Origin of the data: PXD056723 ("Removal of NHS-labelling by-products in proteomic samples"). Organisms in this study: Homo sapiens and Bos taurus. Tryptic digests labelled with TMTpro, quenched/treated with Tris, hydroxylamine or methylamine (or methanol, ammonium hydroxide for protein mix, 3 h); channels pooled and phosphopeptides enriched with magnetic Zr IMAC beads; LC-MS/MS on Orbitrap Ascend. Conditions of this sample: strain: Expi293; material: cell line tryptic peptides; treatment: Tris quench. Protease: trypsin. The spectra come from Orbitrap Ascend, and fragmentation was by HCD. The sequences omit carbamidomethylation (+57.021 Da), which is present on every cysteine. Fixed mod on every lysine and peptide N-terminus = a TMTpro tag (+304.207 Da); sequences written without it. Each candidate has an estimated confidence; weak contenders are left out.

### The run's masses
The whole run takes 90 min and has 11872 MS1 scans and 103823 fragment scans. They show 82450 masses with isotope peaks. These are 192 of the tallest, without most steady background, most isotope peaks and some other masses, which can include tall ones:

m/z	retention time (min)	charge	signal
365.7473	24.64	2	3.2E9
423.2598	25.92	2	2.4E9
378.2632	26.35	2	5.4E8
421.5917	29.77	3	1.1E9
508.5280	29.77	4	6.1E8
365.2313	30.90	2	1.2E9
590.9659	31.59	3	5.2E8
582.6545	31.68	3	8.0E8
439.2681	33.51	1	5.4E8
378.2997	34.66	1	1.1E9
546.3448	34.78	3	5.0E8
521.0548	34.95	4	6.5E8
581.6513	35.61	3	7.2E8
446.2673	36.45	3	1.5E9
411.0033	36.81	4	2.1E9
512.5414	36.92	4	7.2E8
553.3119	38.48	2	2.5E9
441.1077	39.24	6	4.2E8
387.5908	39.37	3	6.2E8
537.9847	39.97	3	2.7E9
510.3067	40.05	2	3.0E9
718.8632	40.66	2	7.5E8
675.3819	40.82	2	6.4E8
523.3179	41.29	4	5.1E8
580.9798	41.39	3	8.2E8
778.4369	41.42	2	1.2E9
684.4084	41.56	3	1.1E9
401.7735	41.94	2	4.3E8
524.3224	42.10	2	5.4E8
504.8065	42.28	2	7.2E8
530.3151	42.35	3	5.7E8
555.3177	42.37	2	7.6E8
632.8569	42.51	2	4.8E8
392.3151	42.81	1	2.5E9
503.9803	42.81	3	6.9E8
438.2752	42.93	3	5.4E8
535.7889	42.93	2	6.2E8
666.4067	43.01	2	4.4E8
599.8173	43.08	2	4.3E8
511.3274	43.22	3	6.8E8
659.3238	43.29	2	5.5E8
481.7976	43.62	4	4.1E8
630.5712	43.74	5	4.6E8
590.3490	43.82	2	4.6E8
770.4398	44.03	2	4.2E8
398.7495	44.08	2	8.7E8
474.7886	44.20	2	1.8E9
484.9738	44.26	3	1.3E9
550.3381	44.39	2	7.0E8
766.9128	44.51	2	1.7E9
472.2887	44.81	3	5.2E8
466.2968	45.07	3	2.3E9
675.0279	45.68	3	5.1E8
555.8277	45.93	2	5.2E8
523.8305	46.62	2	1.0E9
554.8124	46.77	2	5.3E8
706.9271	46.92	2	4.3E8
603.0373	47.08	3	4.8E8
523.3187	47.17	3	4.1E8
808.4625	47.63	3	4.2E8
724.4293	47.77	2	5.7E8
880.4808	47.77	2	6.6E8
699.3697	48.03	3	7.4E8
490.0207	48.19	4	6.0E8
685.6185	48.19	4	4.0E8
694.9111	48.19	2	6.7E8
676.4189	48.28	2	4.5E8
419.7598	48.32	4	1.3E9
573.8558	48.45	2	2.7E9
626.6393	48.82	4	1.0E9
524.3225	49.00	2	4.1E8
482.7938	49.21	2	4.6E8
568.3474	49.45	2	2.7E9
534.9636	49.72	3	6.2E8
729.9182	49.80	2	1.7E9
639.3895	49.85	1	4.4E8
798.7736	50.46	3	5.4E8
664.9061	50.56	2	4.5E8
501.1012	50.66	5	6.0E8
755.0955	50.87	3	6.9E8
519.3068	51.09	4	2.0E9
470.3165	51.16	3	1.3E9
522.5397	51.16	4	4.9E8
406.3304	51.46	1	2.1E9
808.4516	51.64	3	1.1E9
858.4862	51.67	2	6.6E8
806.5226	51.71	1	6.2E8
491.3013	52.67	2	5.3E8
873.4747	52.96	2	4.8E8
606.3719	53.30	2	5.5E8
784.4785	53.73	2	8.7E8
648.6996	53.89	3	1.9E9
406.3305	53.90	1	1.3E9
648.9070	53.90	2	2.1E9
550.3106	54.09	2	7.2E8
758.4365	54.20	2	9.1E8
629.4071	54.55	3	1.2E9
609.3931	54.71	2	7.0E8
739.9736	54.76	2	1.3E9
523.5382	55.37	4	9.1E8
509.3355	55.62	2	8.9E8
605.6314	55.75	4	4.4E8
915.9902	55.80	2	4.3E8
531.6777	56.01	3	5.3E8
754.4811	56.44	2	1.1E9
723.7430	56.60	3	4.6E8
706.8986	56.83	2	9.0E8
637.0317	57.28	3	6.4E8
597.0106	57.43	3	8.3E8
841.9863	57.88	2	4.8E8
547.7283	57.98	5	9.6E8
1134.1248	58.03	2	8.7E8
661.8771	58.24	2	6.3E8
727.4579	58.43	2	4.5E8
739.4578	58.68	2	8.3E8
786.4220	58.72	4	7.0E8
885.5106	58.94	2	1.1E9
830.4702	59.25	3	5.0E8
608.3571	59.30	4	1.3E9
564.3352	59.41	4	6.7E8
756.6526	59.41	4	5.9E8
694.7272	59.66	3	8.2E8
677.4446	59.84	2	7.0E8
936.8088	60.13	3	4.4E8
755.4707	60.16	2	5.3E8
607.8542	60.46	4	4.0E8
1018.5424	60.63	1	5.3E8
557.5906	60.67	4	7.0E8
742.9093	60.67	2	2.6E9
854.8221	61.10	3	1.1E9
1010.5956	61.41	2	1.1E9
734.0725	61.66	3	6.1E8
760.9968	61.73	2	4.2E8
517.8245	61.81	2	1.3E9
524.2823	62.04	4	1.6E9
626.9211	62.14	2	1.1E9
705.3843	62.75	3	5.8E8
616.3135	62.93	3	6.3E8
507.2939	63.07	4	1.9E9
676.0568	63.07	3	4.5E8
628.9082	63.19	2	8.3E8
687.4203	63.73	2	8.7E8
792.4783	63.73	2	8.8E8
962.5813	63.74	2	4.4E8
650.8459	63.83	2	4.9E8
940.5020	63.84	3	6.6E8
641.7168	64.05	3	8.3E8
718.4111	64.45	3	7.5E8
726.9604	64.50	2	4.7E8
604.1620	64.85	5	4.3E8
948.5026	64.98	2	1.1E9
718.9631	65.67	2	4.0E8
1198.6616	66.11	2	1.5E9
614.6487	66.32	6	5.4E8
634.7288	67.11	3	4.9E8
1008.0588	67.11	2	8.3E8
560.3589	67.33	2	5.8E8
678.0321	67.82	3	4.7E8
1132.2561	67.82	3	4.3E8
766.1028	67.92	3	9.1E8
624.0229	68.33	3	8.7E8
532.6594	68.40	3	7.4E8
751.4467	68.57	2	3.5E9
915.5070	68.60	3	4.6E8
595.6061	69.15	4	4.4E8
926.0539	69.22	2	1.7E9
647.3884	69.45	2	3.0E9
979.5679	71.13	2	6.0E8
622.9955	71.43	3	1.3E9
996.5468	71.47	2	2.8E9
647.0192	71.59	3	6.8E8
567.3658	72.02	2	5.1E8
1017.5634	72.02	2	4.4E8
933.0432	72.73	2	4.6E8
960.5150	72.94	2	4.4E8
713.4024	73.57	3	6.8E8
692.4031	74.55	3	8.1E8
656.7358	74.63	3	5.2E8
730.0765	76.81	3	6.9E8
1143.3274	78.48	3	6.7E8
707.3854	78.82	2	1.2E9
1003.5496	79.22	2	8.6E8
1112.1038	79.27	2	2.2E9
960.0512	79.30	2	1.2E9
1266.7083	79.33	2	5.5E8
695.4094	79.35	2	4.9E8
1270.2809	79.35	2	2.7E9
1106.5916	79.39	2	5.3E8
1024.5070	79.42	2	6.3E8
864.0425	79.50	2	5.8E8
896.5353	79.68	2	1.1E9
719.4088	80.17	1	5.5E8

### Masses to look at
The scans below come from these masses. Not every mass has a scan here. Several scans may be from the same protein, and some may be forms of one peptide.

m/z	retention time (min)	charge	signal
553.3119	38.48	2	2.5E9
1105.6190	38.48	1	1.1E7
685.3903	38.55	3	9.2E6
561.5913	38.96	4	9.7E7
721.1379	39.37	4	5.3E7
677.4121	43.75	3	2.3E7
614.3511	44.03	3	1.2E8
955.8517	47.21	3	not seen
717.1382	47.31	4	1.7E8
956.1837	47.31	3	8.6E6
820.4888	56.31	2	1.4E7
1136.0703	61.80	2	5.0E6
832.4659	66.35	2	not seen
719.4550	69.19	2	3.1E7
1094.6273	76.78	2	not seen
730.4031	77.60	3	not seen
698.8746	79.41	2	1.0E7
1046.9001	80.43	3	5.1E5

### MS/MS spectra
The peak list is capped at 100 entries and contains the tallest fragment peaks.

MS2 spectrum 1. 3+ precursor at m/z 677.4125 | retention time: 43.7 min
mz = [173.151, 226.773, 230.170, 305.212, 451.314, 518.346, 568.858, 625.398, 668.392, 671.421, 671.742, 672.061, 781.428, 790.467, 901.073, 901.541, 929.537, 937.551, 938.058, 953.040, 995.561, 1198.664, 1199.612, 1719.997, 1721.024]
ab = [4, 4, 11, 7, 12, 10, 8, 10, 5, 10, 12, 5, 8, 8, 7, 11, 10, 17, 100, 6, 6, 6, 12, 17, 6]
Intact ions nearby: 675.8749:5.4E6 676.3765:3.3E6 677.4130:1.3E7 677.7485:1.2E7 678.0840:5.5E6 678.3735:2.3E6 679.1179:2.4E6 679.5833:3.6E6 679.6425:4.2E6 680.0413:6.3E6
Fragment assignments: cleaved tag 305.212, y_1 451.314, b_4++ 518.346, b_5++ 568.858, b_6++ 625.398, prec-H2O+++ 671.421, prec-NH3+++ 671.742, y_4 781.428, b_9++ 790.467, y_6 995.561
Peptide: ANKITITNDK 0.90
Source protein: Heat shock 70 kDa protein 1A (HSPA1A, P0DMV8) (or a close relative)

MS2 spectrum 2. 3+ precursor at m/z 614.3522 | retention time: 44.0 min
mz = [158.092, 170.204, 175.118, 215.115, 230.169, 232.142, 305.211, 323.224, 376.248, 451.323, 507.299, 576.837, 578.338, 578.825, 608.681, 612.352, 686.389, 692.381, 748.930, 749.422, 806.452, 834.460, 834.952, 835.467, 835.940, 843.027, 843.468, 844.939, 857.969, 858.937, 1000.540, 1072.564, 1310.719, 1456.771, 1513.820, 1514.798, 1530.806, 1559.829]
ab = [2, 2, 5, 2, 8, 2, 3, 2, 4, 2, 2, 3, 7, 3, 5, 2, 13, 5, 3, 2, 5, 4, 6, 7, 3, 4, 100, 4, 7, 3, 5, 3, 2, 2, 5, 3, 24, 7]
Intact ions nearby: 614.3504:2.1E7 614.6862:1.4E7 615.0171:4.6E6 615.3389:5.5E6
Fragment assignments: y_1-NH3 158.092, y_1 175.118, y_2-NH3 215.115, y_2 232.142, b_1 376.248, b_2 507.299, b_5++ 578.338, prec-NH3+++ 608.681, y_6 686.389, b_7++ 692.381, b_8++ 748.930
Peptide: AMTKDNNLLGR 0.99
Source protein: Heat shock 70 kDa protein 1A (HSPA1A, P0DMV8) (or a close relative)

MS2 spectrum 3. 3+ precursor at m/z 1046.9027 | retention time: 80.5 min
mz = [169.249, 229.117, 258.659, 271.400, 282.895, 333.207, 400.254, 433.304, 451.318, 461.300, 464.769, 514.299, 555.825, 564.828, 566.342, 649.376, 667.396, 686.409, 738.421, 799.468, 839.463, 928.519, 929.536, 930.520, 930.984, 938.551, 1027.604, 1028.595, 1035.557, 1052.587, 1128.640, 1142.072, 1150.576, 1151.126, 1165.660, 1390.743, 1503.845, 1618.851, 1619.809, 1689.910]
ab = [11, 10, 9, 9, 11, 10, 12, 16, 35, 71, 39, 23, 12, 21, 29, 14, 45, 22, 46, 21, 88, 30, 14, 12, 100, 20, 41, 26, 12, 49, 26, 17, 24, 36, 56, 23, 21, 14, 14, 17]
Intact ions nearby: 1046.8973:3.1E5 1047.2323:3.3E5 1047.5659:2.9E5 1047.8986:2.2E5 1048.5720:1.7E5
Fragment assignments: EV internal 229.117, a_2 433.304, y_1 451.318, b_2 461.300, y_2 566.342, y_3-H2O 649.376, y_3 667.396, b_4 686.409, y_4 738.421, y_5 839.463, b_6 928.519, y_6 938.551, b_7 1027.604, y_7-NH3 1035.557, y_7 1052.587, b_8 1128.640, y_8 1165.660, b_10 1390.743, b_11 1503.845, b_12 1618.851, b_13 1689.910
Peptide: GVPQIEVTFDIDANGILNVTATDK 0.99
Source protein: Heat shock 70 kDa protein 1A (HSPA1A, P0DMV8) (or a close relative)

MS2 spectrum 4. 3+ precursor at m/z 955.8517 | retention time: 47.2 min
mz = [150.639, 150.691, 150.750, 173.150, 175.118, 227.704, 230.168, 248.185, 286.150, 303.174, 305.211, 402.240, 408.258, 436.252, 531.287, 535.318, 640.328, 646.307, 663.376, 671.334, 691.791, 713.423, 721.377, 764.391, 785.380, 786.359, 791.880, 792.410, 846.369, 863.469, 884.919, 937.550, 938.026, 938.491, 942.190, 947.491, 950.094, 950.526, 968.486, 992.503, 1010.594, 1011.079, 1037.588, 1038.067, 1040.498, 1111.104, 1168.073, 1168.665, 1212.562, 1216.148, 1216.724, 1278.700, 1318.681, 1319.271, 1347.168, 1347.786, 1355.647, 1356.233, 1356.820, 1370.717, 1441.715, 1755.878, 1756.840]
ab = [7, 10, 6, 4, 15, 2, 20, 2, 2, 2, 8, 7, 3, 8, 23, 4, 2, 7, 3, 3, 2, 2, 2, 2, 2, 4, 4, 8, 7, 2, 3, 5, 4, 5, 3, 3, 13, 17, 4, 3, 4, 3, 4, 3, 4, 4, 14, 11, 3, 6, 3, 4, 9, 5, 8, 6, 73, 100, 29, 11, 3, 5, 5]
Fragment assignments: y_1 175.118, y_2-NH3 286.150, y_2 303.174, cleaved tag 305.211, y_3 402.240, a_1 408.258, b_1 436.252, y_4 531.287, b_2 535.318, y_5 646.307, b_3 663.376, y_9++ 721.377, b_4 792.410, b_5 863.469, y_10++ 937.550, b_6 992.503, b_9++ 1010.594, y_12++ 1037.588, y_8 1278.700
Peptide: MVQEAEKYKAEDEVQR 0.99
Source protein: Heat shock 70 kDa protein 1A (HSPA1A, P0DMV8) (or a close relative)

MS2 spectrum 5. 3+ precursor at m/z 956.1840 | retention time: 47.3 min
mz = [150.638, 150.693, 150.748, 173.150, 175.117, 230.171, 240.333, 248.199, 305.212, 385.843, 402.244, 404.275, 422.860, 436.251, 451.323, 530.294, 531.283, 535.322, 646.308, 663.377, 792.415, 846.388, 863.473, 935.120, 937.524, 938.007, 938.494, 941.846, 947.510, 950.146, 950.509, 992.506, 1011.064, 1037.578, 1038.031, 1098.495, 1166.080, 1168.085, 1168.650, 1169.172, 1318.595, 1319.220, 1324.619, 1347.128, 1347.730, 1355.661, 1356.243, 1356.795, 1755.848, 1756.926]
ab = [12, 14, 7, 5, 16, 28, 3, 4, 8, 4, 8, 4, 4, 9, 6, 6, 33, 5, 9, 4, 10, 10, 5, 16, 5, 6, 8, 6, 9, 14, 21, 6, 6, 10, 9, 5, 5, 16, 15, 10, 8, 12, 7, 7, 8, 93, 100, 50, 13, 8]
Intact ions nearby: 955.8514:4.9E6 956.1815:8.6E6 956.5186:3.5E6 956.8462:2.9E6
Fragment assignments: y_1 175.117, cleaved tag 305.212, y_3 402.244, b_1 436.251, y_4 531.283, b_2 535.322, y_5 646.308, b_3 663.377, b_4 792.415, y_7 846.388, b_5 863.473, y_10++ 937.524, b_6 992.506, y_12++ 1037.578
Peptide: MVQEAEKYKAEDEVQR isolated at M+1 0.99
Source protein: Heat shock 70 kDa protein 1A (HSPA1A, P0DMV8) (or a close relative)

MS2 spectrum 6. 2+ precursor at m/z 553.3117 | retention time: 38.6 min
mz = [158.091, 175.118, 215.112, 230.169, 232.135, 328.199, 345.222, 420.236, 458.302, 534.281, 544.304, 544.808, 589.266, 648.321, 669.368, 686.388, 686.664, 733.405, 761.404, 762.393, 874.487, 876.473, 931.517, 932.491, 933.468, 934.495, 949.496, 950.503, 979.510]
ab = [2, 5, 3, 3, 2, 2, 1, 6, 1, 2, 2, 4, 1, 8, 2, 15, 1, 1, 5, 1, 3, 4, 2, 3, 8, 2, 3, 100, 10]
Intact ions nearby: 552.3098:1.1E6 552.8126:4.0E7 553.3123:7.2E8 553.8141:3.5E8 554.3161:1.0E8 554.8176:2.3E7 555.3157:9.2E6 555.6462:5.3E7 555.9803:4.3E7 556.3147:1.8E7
Against scan 2, this peptide measures about 735.43 Da lighter. Shared peaks include that scan's y_1, y_2 and y_6.
Fragment assignments: y_1-NH3 158.091, y_1 175.118, y_2-NH3 215.112, y_2 232.135, y_3-NH3 328.199, y_3 345.222, b_1 420.236, y_4 458.302, b_2 534.281, prec-H2O++ 544.304, prec-NH3++ 544.808, b_3 648.321, y_6-NH3 669.368, y_6 686.388, a_4 733.405, b_4 761.404, b_5 874.487, b_6 931.517
Peptide: DNNLLGR 0.99
Source protein: Heat shock 70 kDa protein 1A (HSPA1A, P0DMV8) (or a close relative)

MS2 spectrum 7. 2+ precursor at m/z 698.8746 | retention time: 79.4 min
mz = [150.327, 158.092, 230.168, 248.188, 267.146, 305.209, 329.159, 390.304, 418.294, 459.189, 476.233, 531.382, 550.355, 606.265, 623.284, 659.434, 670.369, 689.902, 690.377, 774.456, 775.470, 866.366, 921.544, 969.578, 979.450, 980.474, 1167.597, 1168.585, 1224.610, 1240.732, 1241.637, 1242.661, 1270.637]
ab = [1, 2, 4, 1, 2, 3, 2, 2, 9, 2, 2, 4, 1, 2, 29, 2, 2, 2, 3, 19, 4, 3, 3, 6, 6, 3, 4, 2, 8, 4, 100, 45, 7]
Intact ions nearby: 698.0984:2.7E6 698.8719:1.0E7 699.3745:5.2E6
Fragment assignments: y_1-NH3 158.092, cleaved tag 305.209, y_3 329.159, a_1 390.304, b_1 418.294, y_4-NH3 459.189, y_4 476.233, b_2 531.382, y_5-NH3 606.265, y_5 623.284, b_3 659.434, prec-NH3++ 690.377, b_4 774.456, y_7 866.366, b_5 921.544, y_8 979.450
Peptide: LLQDFFN(-nh3)GR 0.65
Source protein: Heat shock 70 kDa protein 1A (HSPA1A, P0DMV8) (or a close relative), if the peptide is right

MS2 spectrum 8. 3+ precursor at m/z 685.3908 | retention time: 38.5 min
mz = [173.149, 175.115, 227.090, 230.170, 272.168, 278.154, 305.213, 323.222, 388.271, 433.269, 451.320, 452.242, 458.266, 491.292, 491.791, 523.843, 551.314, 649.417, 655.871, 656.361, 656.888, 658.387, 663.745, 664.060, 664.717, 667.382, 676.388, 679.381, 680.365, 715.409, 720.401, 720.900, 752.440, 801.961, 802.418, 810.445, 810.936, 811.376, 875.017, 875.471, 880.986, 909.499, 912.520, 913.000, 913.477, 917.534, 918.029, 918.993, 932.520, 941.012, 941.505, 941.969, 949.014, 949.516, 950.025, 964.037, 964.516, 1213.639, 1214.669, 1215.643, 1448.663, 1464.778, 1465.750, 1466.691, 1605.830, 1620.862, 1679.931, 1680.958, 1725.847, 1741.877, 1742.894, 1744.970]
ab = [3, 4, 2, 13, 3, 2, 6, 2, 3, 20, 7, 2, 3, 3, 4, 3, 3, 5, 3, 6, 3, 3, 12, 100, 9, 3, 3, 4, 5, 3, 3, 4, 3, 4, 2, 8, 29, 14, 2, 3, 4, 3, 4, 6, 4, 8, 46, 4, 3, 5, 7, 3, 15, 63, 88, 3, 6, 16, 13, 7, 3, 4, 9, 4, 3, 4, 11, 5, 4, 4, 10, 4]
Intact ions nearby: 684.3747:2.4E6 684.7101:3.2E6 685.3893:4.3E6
Fragment assignments: cleaved tag 305.213, y_1 451.320, b_1 452.242, y_3++ 523.843, b_2 551.314, prec-CH4SO+++ 664.060, b_3 679.381, b_7++ 720.900, y_7++ 752.440, y_8++ 801.961, b_8++ 802.418
Peptide: M(ox)VQEAEKYK 0.90
Source protein: Heat shock 70 kDa protein 1A (HSPA1A, P0DMV8) (or a close relative)

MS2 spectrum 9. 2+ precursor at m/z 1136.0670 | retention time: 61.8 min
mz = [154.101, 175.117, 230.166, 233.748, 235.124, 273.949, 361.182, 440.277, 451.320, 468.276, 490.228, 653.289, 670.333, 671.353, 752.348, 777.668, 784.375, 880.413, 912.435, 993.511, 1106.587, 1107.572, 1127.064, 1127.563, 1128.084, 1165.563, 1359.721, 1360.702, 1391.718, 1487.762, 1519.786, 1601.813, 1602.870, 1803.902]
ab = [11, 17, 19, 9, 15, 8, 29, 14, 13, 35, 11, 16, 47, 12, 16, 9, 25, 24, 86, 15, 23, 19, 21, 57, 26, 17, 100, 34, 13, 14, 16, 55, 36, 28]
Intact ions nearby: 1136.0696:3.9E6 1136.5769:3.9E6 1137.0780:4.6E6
Fragment assignments: y_1 175.117, y_3 361.182, a_1 440.277, b_1 468.276, y_4 490.228, y_5 653.289, b_3 670.333, y_12-H2O++ 671.353, y_6 752.348, b_4 784.375, y_7 880.413, b_5 912.435, y_8 993.511, y_9 1106.587, prec-H2O++ 1127.064, prec-NH3++ 1127.563, b_8 1165.563, y_12 1359.721, y_13 1487.762, b_11 1519.786, y_14 1601.813, y_16 1803.902
Peptide: YSDNQPGVLIQVYEGER 0.99
Source protein: Heat shock 70 kDa protein 1A (HSPA1A, P0DMV8) (or a close relative)

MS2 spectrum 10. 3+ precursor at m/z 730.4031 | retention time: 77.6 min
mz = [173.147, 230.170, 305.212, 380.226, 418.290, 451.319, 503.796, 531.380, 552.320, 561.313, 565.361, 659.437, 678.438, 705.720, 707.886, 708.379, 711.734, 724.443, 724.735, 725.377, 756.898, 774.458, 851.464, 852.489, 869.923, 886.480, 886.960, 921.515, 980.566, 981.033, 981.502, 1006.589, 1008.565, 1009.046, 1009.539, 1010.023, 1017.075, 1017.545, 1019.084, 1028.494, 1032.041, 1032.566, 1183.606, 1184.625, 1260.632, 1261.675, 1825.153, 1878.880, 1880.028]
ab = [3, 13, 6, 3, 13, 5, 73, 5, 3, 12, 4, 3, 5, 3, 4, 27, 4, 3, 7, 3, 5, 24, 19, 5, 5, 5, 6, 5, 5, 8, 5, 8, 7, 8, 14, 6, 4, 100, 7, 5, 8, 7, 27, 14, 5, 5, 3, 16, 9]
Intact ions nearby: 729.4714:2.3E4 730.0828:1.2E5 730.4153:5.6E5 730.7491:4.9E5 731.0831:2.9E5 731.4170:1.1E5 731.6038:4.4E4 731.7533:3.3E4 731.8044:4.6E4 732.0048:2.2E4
Fragment assignments: cleaved tag 305.212, b_1 418.290, y_1 451.319, y_6++ 503.796, b_2 531.380, y_7-H2O++ 552.320, y_7++ 561.313, y_2 565.361, b_3 659.437, y_3 678.438, y_9++ 708.379, prec-NH3+++ 724.735, y_10-H2O++ 756.898, b_4 774.458, y_12++ 886.480, b_5 921.515, y_6 1006.589, b_7 1183.606
Peptide: LLQDFFN(deam)GRDLNK 0.99
Source protein: Heat shock 70 kDa protein 1A (HSPA1A, P0DMV8) (or a close relative)

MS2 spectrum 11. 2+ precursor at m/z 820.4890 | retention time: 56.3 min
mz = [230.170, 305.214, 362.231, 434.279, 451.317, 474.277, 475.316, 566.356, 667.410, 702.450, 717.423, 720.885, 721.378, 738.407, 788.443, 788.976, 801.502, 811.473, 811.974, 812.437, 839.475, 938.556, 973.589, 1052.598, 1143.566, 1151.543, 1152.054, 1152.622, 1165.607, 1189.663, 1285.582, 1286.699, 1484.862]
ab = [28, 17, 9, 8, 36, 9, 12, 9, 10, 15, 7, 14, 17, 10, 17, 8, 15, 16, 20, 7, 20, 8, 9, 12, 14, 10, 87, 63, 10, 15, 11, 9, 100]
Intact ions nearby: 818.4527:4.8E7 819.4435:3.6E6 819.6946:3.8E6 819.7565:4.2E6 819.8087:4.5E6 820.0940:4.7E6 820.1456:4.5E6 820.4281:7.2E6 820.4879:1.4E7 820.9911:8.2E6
Relative to scan 3, this peptide measures about 1498.72 Da lighter. Recurring here: scan 3's y_1, y_2, y_5, y_6 and y_7.
Fragment assignments: cleaved tag 305.214, b_1 362.231, y_1 451.317, b_2 475.316, y_2 566.356, b_4 702.450, b_5 801.502, prec-H2O++ 811.473, prec-NH3++ 811.974, y_5 839.475, y_6 938.556, b_7 973.589, y_7 1052.598, b_9 1189.663
Peptide: GILNVTATDK 0.99
Source protein: Heat shock 70 kDa protein 1A (HSPA1A, P0DMV8) (or a close relative)

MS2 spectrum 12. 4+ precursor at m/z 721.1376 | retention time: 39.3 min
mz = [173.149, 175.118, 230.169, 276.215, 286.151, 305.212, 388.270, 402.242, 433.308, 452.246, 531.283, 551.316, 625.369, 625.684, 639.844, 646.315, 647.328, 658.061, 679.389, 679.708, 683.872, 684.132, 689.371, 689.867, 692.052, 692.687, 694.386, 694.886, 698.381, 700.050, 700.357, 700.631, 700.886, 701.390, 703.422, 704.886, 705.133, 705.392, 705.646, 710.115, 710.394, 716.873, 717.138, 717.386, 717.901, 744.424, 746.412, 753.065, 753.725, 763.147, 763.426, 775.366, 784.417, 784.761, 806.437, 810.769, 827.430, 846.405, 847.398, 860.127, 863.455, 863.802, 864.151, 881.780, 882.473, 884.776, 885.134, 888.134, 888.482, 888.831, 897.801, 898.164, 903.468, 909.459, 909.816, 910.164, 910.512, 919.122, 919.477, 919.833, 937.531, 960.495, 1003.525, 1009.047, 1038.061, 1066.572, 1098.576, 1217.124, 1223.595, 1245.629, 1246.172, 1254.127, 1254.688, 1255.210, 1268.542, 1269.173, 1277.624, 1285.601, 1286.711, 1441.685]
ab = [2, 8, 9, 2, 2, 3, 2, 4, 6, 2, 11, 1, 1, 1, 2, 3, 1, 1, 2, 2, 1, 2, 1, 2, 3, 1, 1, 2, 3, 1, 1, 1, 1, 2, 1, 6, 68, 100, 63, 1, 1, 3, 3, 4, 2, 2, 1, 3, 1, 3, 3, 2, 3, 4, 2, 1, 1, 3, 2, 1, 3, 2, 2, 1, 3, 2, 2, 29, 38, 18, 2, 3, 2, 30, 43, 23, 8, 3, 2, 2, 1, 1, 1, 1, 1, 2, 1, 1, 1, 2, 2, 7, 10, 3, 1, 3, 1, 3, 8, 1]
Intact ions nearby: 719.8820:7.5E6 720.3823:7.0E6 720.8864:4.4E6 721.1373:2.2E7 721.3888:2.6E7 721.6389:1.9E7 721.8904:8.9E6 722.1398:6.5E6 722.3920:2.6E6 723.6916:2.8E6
Compared with scan 4, this peptide measures about 15.99 Da heavier. Shared peaks include scan 4's y_1, y_3, y_4, y_5 and y_10++. Shifted by that mass: scan 4's b_1 to 452.246, b_2 to 551.316.
Fragment assignments: y_1 175.118, y_2-NH3 286.151, cleaved tag 305.212, y_3 402.242, b_1 452.246, y_4 531.283, b_2 551.316, y_10+++ 625.369, y_8++ 639.844, y_5 646.315, b_3 679.389, y_12+++ 692.052, prec-NH3++++ 716.873, y_6 775.366, b_12+++ 784.417, y_15+++ 810.769, b_13+++ 827.430, y_7 846.405, y_10++ 937.531
Peptide: M(ox)VQEAEKYKAEDEVQR 0.90
Source protein: Heat shock 70 kDa protein 1A (HSPA1A, P0DMV8) (or a close relative)

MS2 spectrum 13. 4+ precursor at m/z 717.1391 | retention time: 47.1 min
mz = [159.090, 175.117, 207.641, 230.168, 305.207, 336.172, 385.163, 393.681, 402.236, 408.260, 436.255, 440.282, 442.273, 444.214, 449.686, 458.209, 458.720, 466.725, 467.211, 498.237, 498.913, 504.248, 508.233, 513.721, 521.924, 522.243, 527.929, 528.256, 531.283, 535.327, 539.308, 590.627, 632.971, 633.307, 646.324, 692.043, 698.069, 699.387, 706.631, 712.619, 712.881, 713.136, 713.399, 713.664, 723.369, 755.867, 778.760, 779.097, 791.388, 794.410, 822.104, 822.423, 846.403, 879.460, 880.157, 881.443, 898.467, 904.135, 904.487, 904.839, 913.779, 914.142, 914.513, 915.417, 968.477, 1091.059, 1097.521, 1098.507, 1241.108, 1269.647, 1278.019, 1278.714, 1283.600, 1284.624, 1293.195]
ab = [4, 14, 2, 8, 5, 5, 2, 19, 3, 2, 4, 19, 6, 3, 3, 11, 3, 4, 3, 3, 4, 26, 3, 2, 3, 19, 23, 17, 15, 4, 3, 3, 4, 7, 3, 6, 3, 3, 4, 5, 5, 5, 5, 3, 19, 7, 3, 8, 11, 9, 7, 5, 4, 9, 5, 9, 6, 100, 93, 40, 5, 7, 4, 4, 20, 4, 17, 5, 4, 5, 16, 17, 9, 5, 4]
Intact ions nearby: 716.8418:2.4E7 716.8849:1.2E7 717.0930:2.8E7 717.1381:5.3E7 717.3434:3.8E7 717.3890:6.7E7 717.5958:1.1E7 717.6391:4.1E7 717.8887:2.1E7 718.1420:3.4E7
Same neutral mass as scan 4, in a different charge state and at about the same time. Shared peaks include scan 4's b_1, b_2, y_1, y_4 and y_8.
Fragment assignments: y_1 175.117, a_1 408.260, b_1 436.255, y_4 531.283, b_2 535.327, y_5 646.324, y_12+++ 692.043, prec-NH3++++ 712.881, prec-NH3++++ 13C 713.136, b_12+++ 779.097, b_13+++ 822.104, y_7 846.403, y_8 1278.714
Peptide: MVQEAEKYKAEDEVQR 0.90
Source protein: Heat shock 70 kDa protein 1A (HSPA1A, P0DMV8) (or a close relative)

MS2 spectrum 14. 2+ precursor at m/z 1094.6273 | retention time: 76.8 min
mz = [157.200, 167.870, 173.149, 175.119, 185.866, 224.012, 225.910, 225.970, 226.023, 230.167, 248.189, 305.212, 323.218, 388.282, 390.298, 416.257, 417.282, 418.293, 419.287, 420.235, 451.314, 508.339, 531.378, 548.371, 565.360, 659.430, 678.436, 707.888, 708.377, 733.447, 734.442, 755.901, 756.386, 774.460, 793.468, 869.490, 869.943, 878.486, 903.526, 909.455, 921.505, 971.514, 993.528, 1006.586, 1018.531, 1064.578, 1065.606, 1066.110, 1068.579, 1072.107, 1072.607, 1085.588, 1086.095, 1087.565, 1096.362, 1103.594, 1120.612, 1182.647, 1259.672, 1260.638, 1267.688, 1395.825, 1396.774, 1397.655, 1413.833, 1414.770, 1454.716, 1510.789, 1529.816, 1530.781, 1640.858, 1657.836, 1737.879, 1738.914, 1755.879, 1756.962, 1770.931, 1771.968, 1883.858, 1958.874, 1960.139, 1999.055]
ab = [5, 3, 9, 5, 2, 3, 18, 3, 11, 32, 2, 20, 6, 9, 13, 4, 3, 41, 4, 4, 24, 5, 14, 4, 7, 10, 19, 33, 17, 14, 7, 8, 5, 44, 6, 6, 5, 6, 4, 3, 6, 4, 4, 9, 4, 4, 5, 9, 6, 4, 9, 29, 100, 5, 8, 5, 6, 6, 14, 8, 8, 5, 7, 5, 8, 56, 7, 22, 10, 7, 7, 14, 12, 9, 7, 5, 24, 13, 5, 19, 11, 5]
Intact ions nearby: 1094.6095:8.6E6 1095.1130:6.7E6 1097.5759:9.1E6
Compared with scan 10, the neutral mass is about 0.95 Da lighter. Recurring here: scan 10's b_1, b_2, b_3, b_4, y_1, y_2, y_3 and y_6. Moved by the same mass: that scan's b_7 to 1182.647.
Fragment assignments: cleaved tag 305.212, a_1 390.298, b_1 418.293, y_1 451.314, b_2 531.378, y_2 565.360, b_3 659.430, y_3 678.436, y_9++ 707.888, b_10++ 755.901, y_10-H2O++ 756.386, b_4 774.460, y_4 793.468, b_5-H2O 903.526, y_6 1006.586, b_6 1068.579, prec-H2O++ 1085.588, prec-NH3++ 1086.095, y_7-NH3 1103.594, y_7 1120.612, b_7 1182.647, y_8 1267.688, y_9-H2O 1396.774, y_9 1414.770, b_10 1510.789, y_10 1529.816, y_11-NH3 1640.858, y_11 1657.836, b_12 1737.879, y_12 1770.931
Peptide: LLQDFFNGRDLNK 0.90
Source protein: Heat shock 70 kDa protein 1A (HSPA1A, P0DMV8) (or a close relative)

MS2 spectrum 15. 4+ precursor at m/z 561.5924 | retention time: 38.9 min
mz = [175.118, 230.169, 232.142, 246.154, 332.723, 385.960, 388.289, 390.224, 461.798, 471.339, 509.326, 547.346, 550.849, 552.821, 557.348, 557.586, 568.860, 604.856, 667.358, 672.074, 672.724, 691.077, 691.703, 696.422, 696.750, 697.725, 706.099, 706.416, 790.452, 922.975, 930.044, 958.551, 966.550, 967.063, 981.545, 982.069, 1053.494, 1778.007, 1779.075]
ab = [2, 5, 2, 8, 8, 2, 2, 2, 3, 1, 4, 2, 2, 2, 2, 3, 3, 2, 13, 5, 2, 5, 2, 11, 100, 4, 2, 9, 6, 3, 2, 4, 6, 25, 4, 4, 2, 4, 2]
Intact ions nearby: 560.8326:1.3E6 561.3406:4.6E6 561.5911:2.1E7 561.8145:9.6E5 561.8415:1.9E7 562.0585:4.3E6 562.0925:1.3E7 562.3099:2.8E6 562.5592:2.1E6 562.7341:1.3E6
Fragment assignments: y_1 175.118, y_2 232.142, y_3++ 332.723, b_3++ 461.798, prec-NH3++++ 557.348, b_5++ 568.860, y_8++ 604.856
Peptide: ANKITITNDKGR 0.90
Source protein: Heat shock 70 kDa protein 1A (HSPA1A, P0DMV8) (or a close relative)

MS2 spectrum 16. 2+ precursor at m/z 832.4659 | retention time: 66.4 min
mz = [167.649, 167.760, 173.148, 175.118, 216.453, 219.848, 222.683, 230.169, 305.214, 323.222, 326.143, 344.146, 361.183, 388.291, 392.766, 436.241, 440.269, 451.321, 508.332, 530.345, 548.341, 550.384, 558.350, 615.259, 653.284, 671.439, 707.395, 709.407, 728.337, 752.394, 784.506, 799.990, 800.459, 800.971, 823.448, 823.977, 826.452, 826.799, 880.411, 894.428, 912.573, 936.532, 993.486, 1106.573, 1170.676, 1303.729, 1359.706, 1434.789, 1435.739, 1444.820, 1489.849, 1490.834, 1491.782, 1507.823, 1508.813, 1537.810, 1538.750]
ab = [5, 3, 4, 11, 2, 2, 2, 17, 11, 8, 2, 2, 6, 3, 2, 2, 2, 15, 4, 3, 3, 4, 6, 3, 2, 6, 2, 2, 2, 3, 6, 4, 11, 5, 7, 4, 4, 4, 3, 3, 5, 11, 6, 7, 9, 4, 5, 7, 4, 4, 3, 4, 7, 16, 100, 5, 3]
Relative to scan 9, this peptide measures about 607.20 Da lighter. Recurring here: that scan's y_1, y_3, y_5, y_7 and y_9. Moved by the same mass: scan 9's b_8 to 558.350 (b_3 here), b_11 to 912.573 (b_6 here).
Fragment assignments: y_1 175.118, cleaved tag 305.214, y_3 361.183, b_3 558.350, y_5 653.284, b_4 671.439, b_5 784.506, prec-H2O++ 823.448, y_7 880.411, b_6 912.573, y_8 993.486, y_9 1106.573, b_9 1303.729, b_11 1489.849
Peptide: PGVLIQVYEGER 0.90
Source protein: Heat shock 70 kDa protein 1A (HSPA1A, P0DMV8) (or a close relative)

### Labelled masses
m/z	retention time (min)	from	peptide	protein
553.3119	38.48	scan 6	DNNLLGR	HSPA1A (or a close relative)
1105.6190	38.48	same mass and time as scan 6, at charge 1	DNNLLGR	HSPA1A (or a close relative)
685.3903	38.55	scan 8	M(ox)VQEAEKYK	HSPA1A (or a close relative)
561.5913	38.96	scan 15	ANKITITNDKGR	HSPA1A (or a close relative)
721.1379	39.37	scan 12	M(ox)VQEAEKYKAEDEVQR	HSPA1A (or a close relative)
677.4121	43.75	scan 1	ANKITITNDK	HSPA1A (or a close relative)
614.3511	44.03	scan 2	AMTKDNNLLGR	HSPA1A (or a close relative)
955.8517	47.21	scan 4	MVQEAEKYKAEDEVQR	HSPA1A (or a close relative)
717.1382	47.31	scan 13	MVQEAEKYKAEDEVQR	HSPA1A (or a close relative)
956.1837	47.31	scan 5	MVQEAEKYKAEDEVQR isolated at M+1	HSPA1A (or a close relative)
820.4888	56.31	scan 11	GILNVTATDK	HSPA1A (or a close relative)
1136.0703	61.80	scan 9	YSDNQPGVLIQVYEGER	HSPA1A (or a close relative)
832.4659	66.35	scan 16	PGVLIQVYEGER	HSPA1A (or a close relative)
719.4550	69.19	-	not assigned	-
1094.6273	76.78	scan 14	LLQDFFNGRDLNK	HSPA1A (or a close relative)
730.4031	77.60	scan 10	LLQDFFN(deam)GRDLNK	HSPA1A (or a close relative)
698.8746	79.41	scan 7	LLQDFFN(-nh3)GR (uncertain)	HSPA1A (or a close relative), if the peptide is right
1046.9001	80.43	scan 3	GVPQIEVTFDIDANGILNVTATDK	HSPA1A (or a close relative)

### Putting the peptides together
- Scans 1, 2, 3, 4, 5, 6, 8, 9, 10, 11, 12, 13, 14, 15 and 16: 11 peptides of Heat shock 70 kDa protein 1A (HSPA1A, P0DMV8). These scans cover residues 349-361, 431-458, 470-493, 498-509 and 518-533 of its 641 residues. Each could also come from a close relative. Scan 7 may belong here too.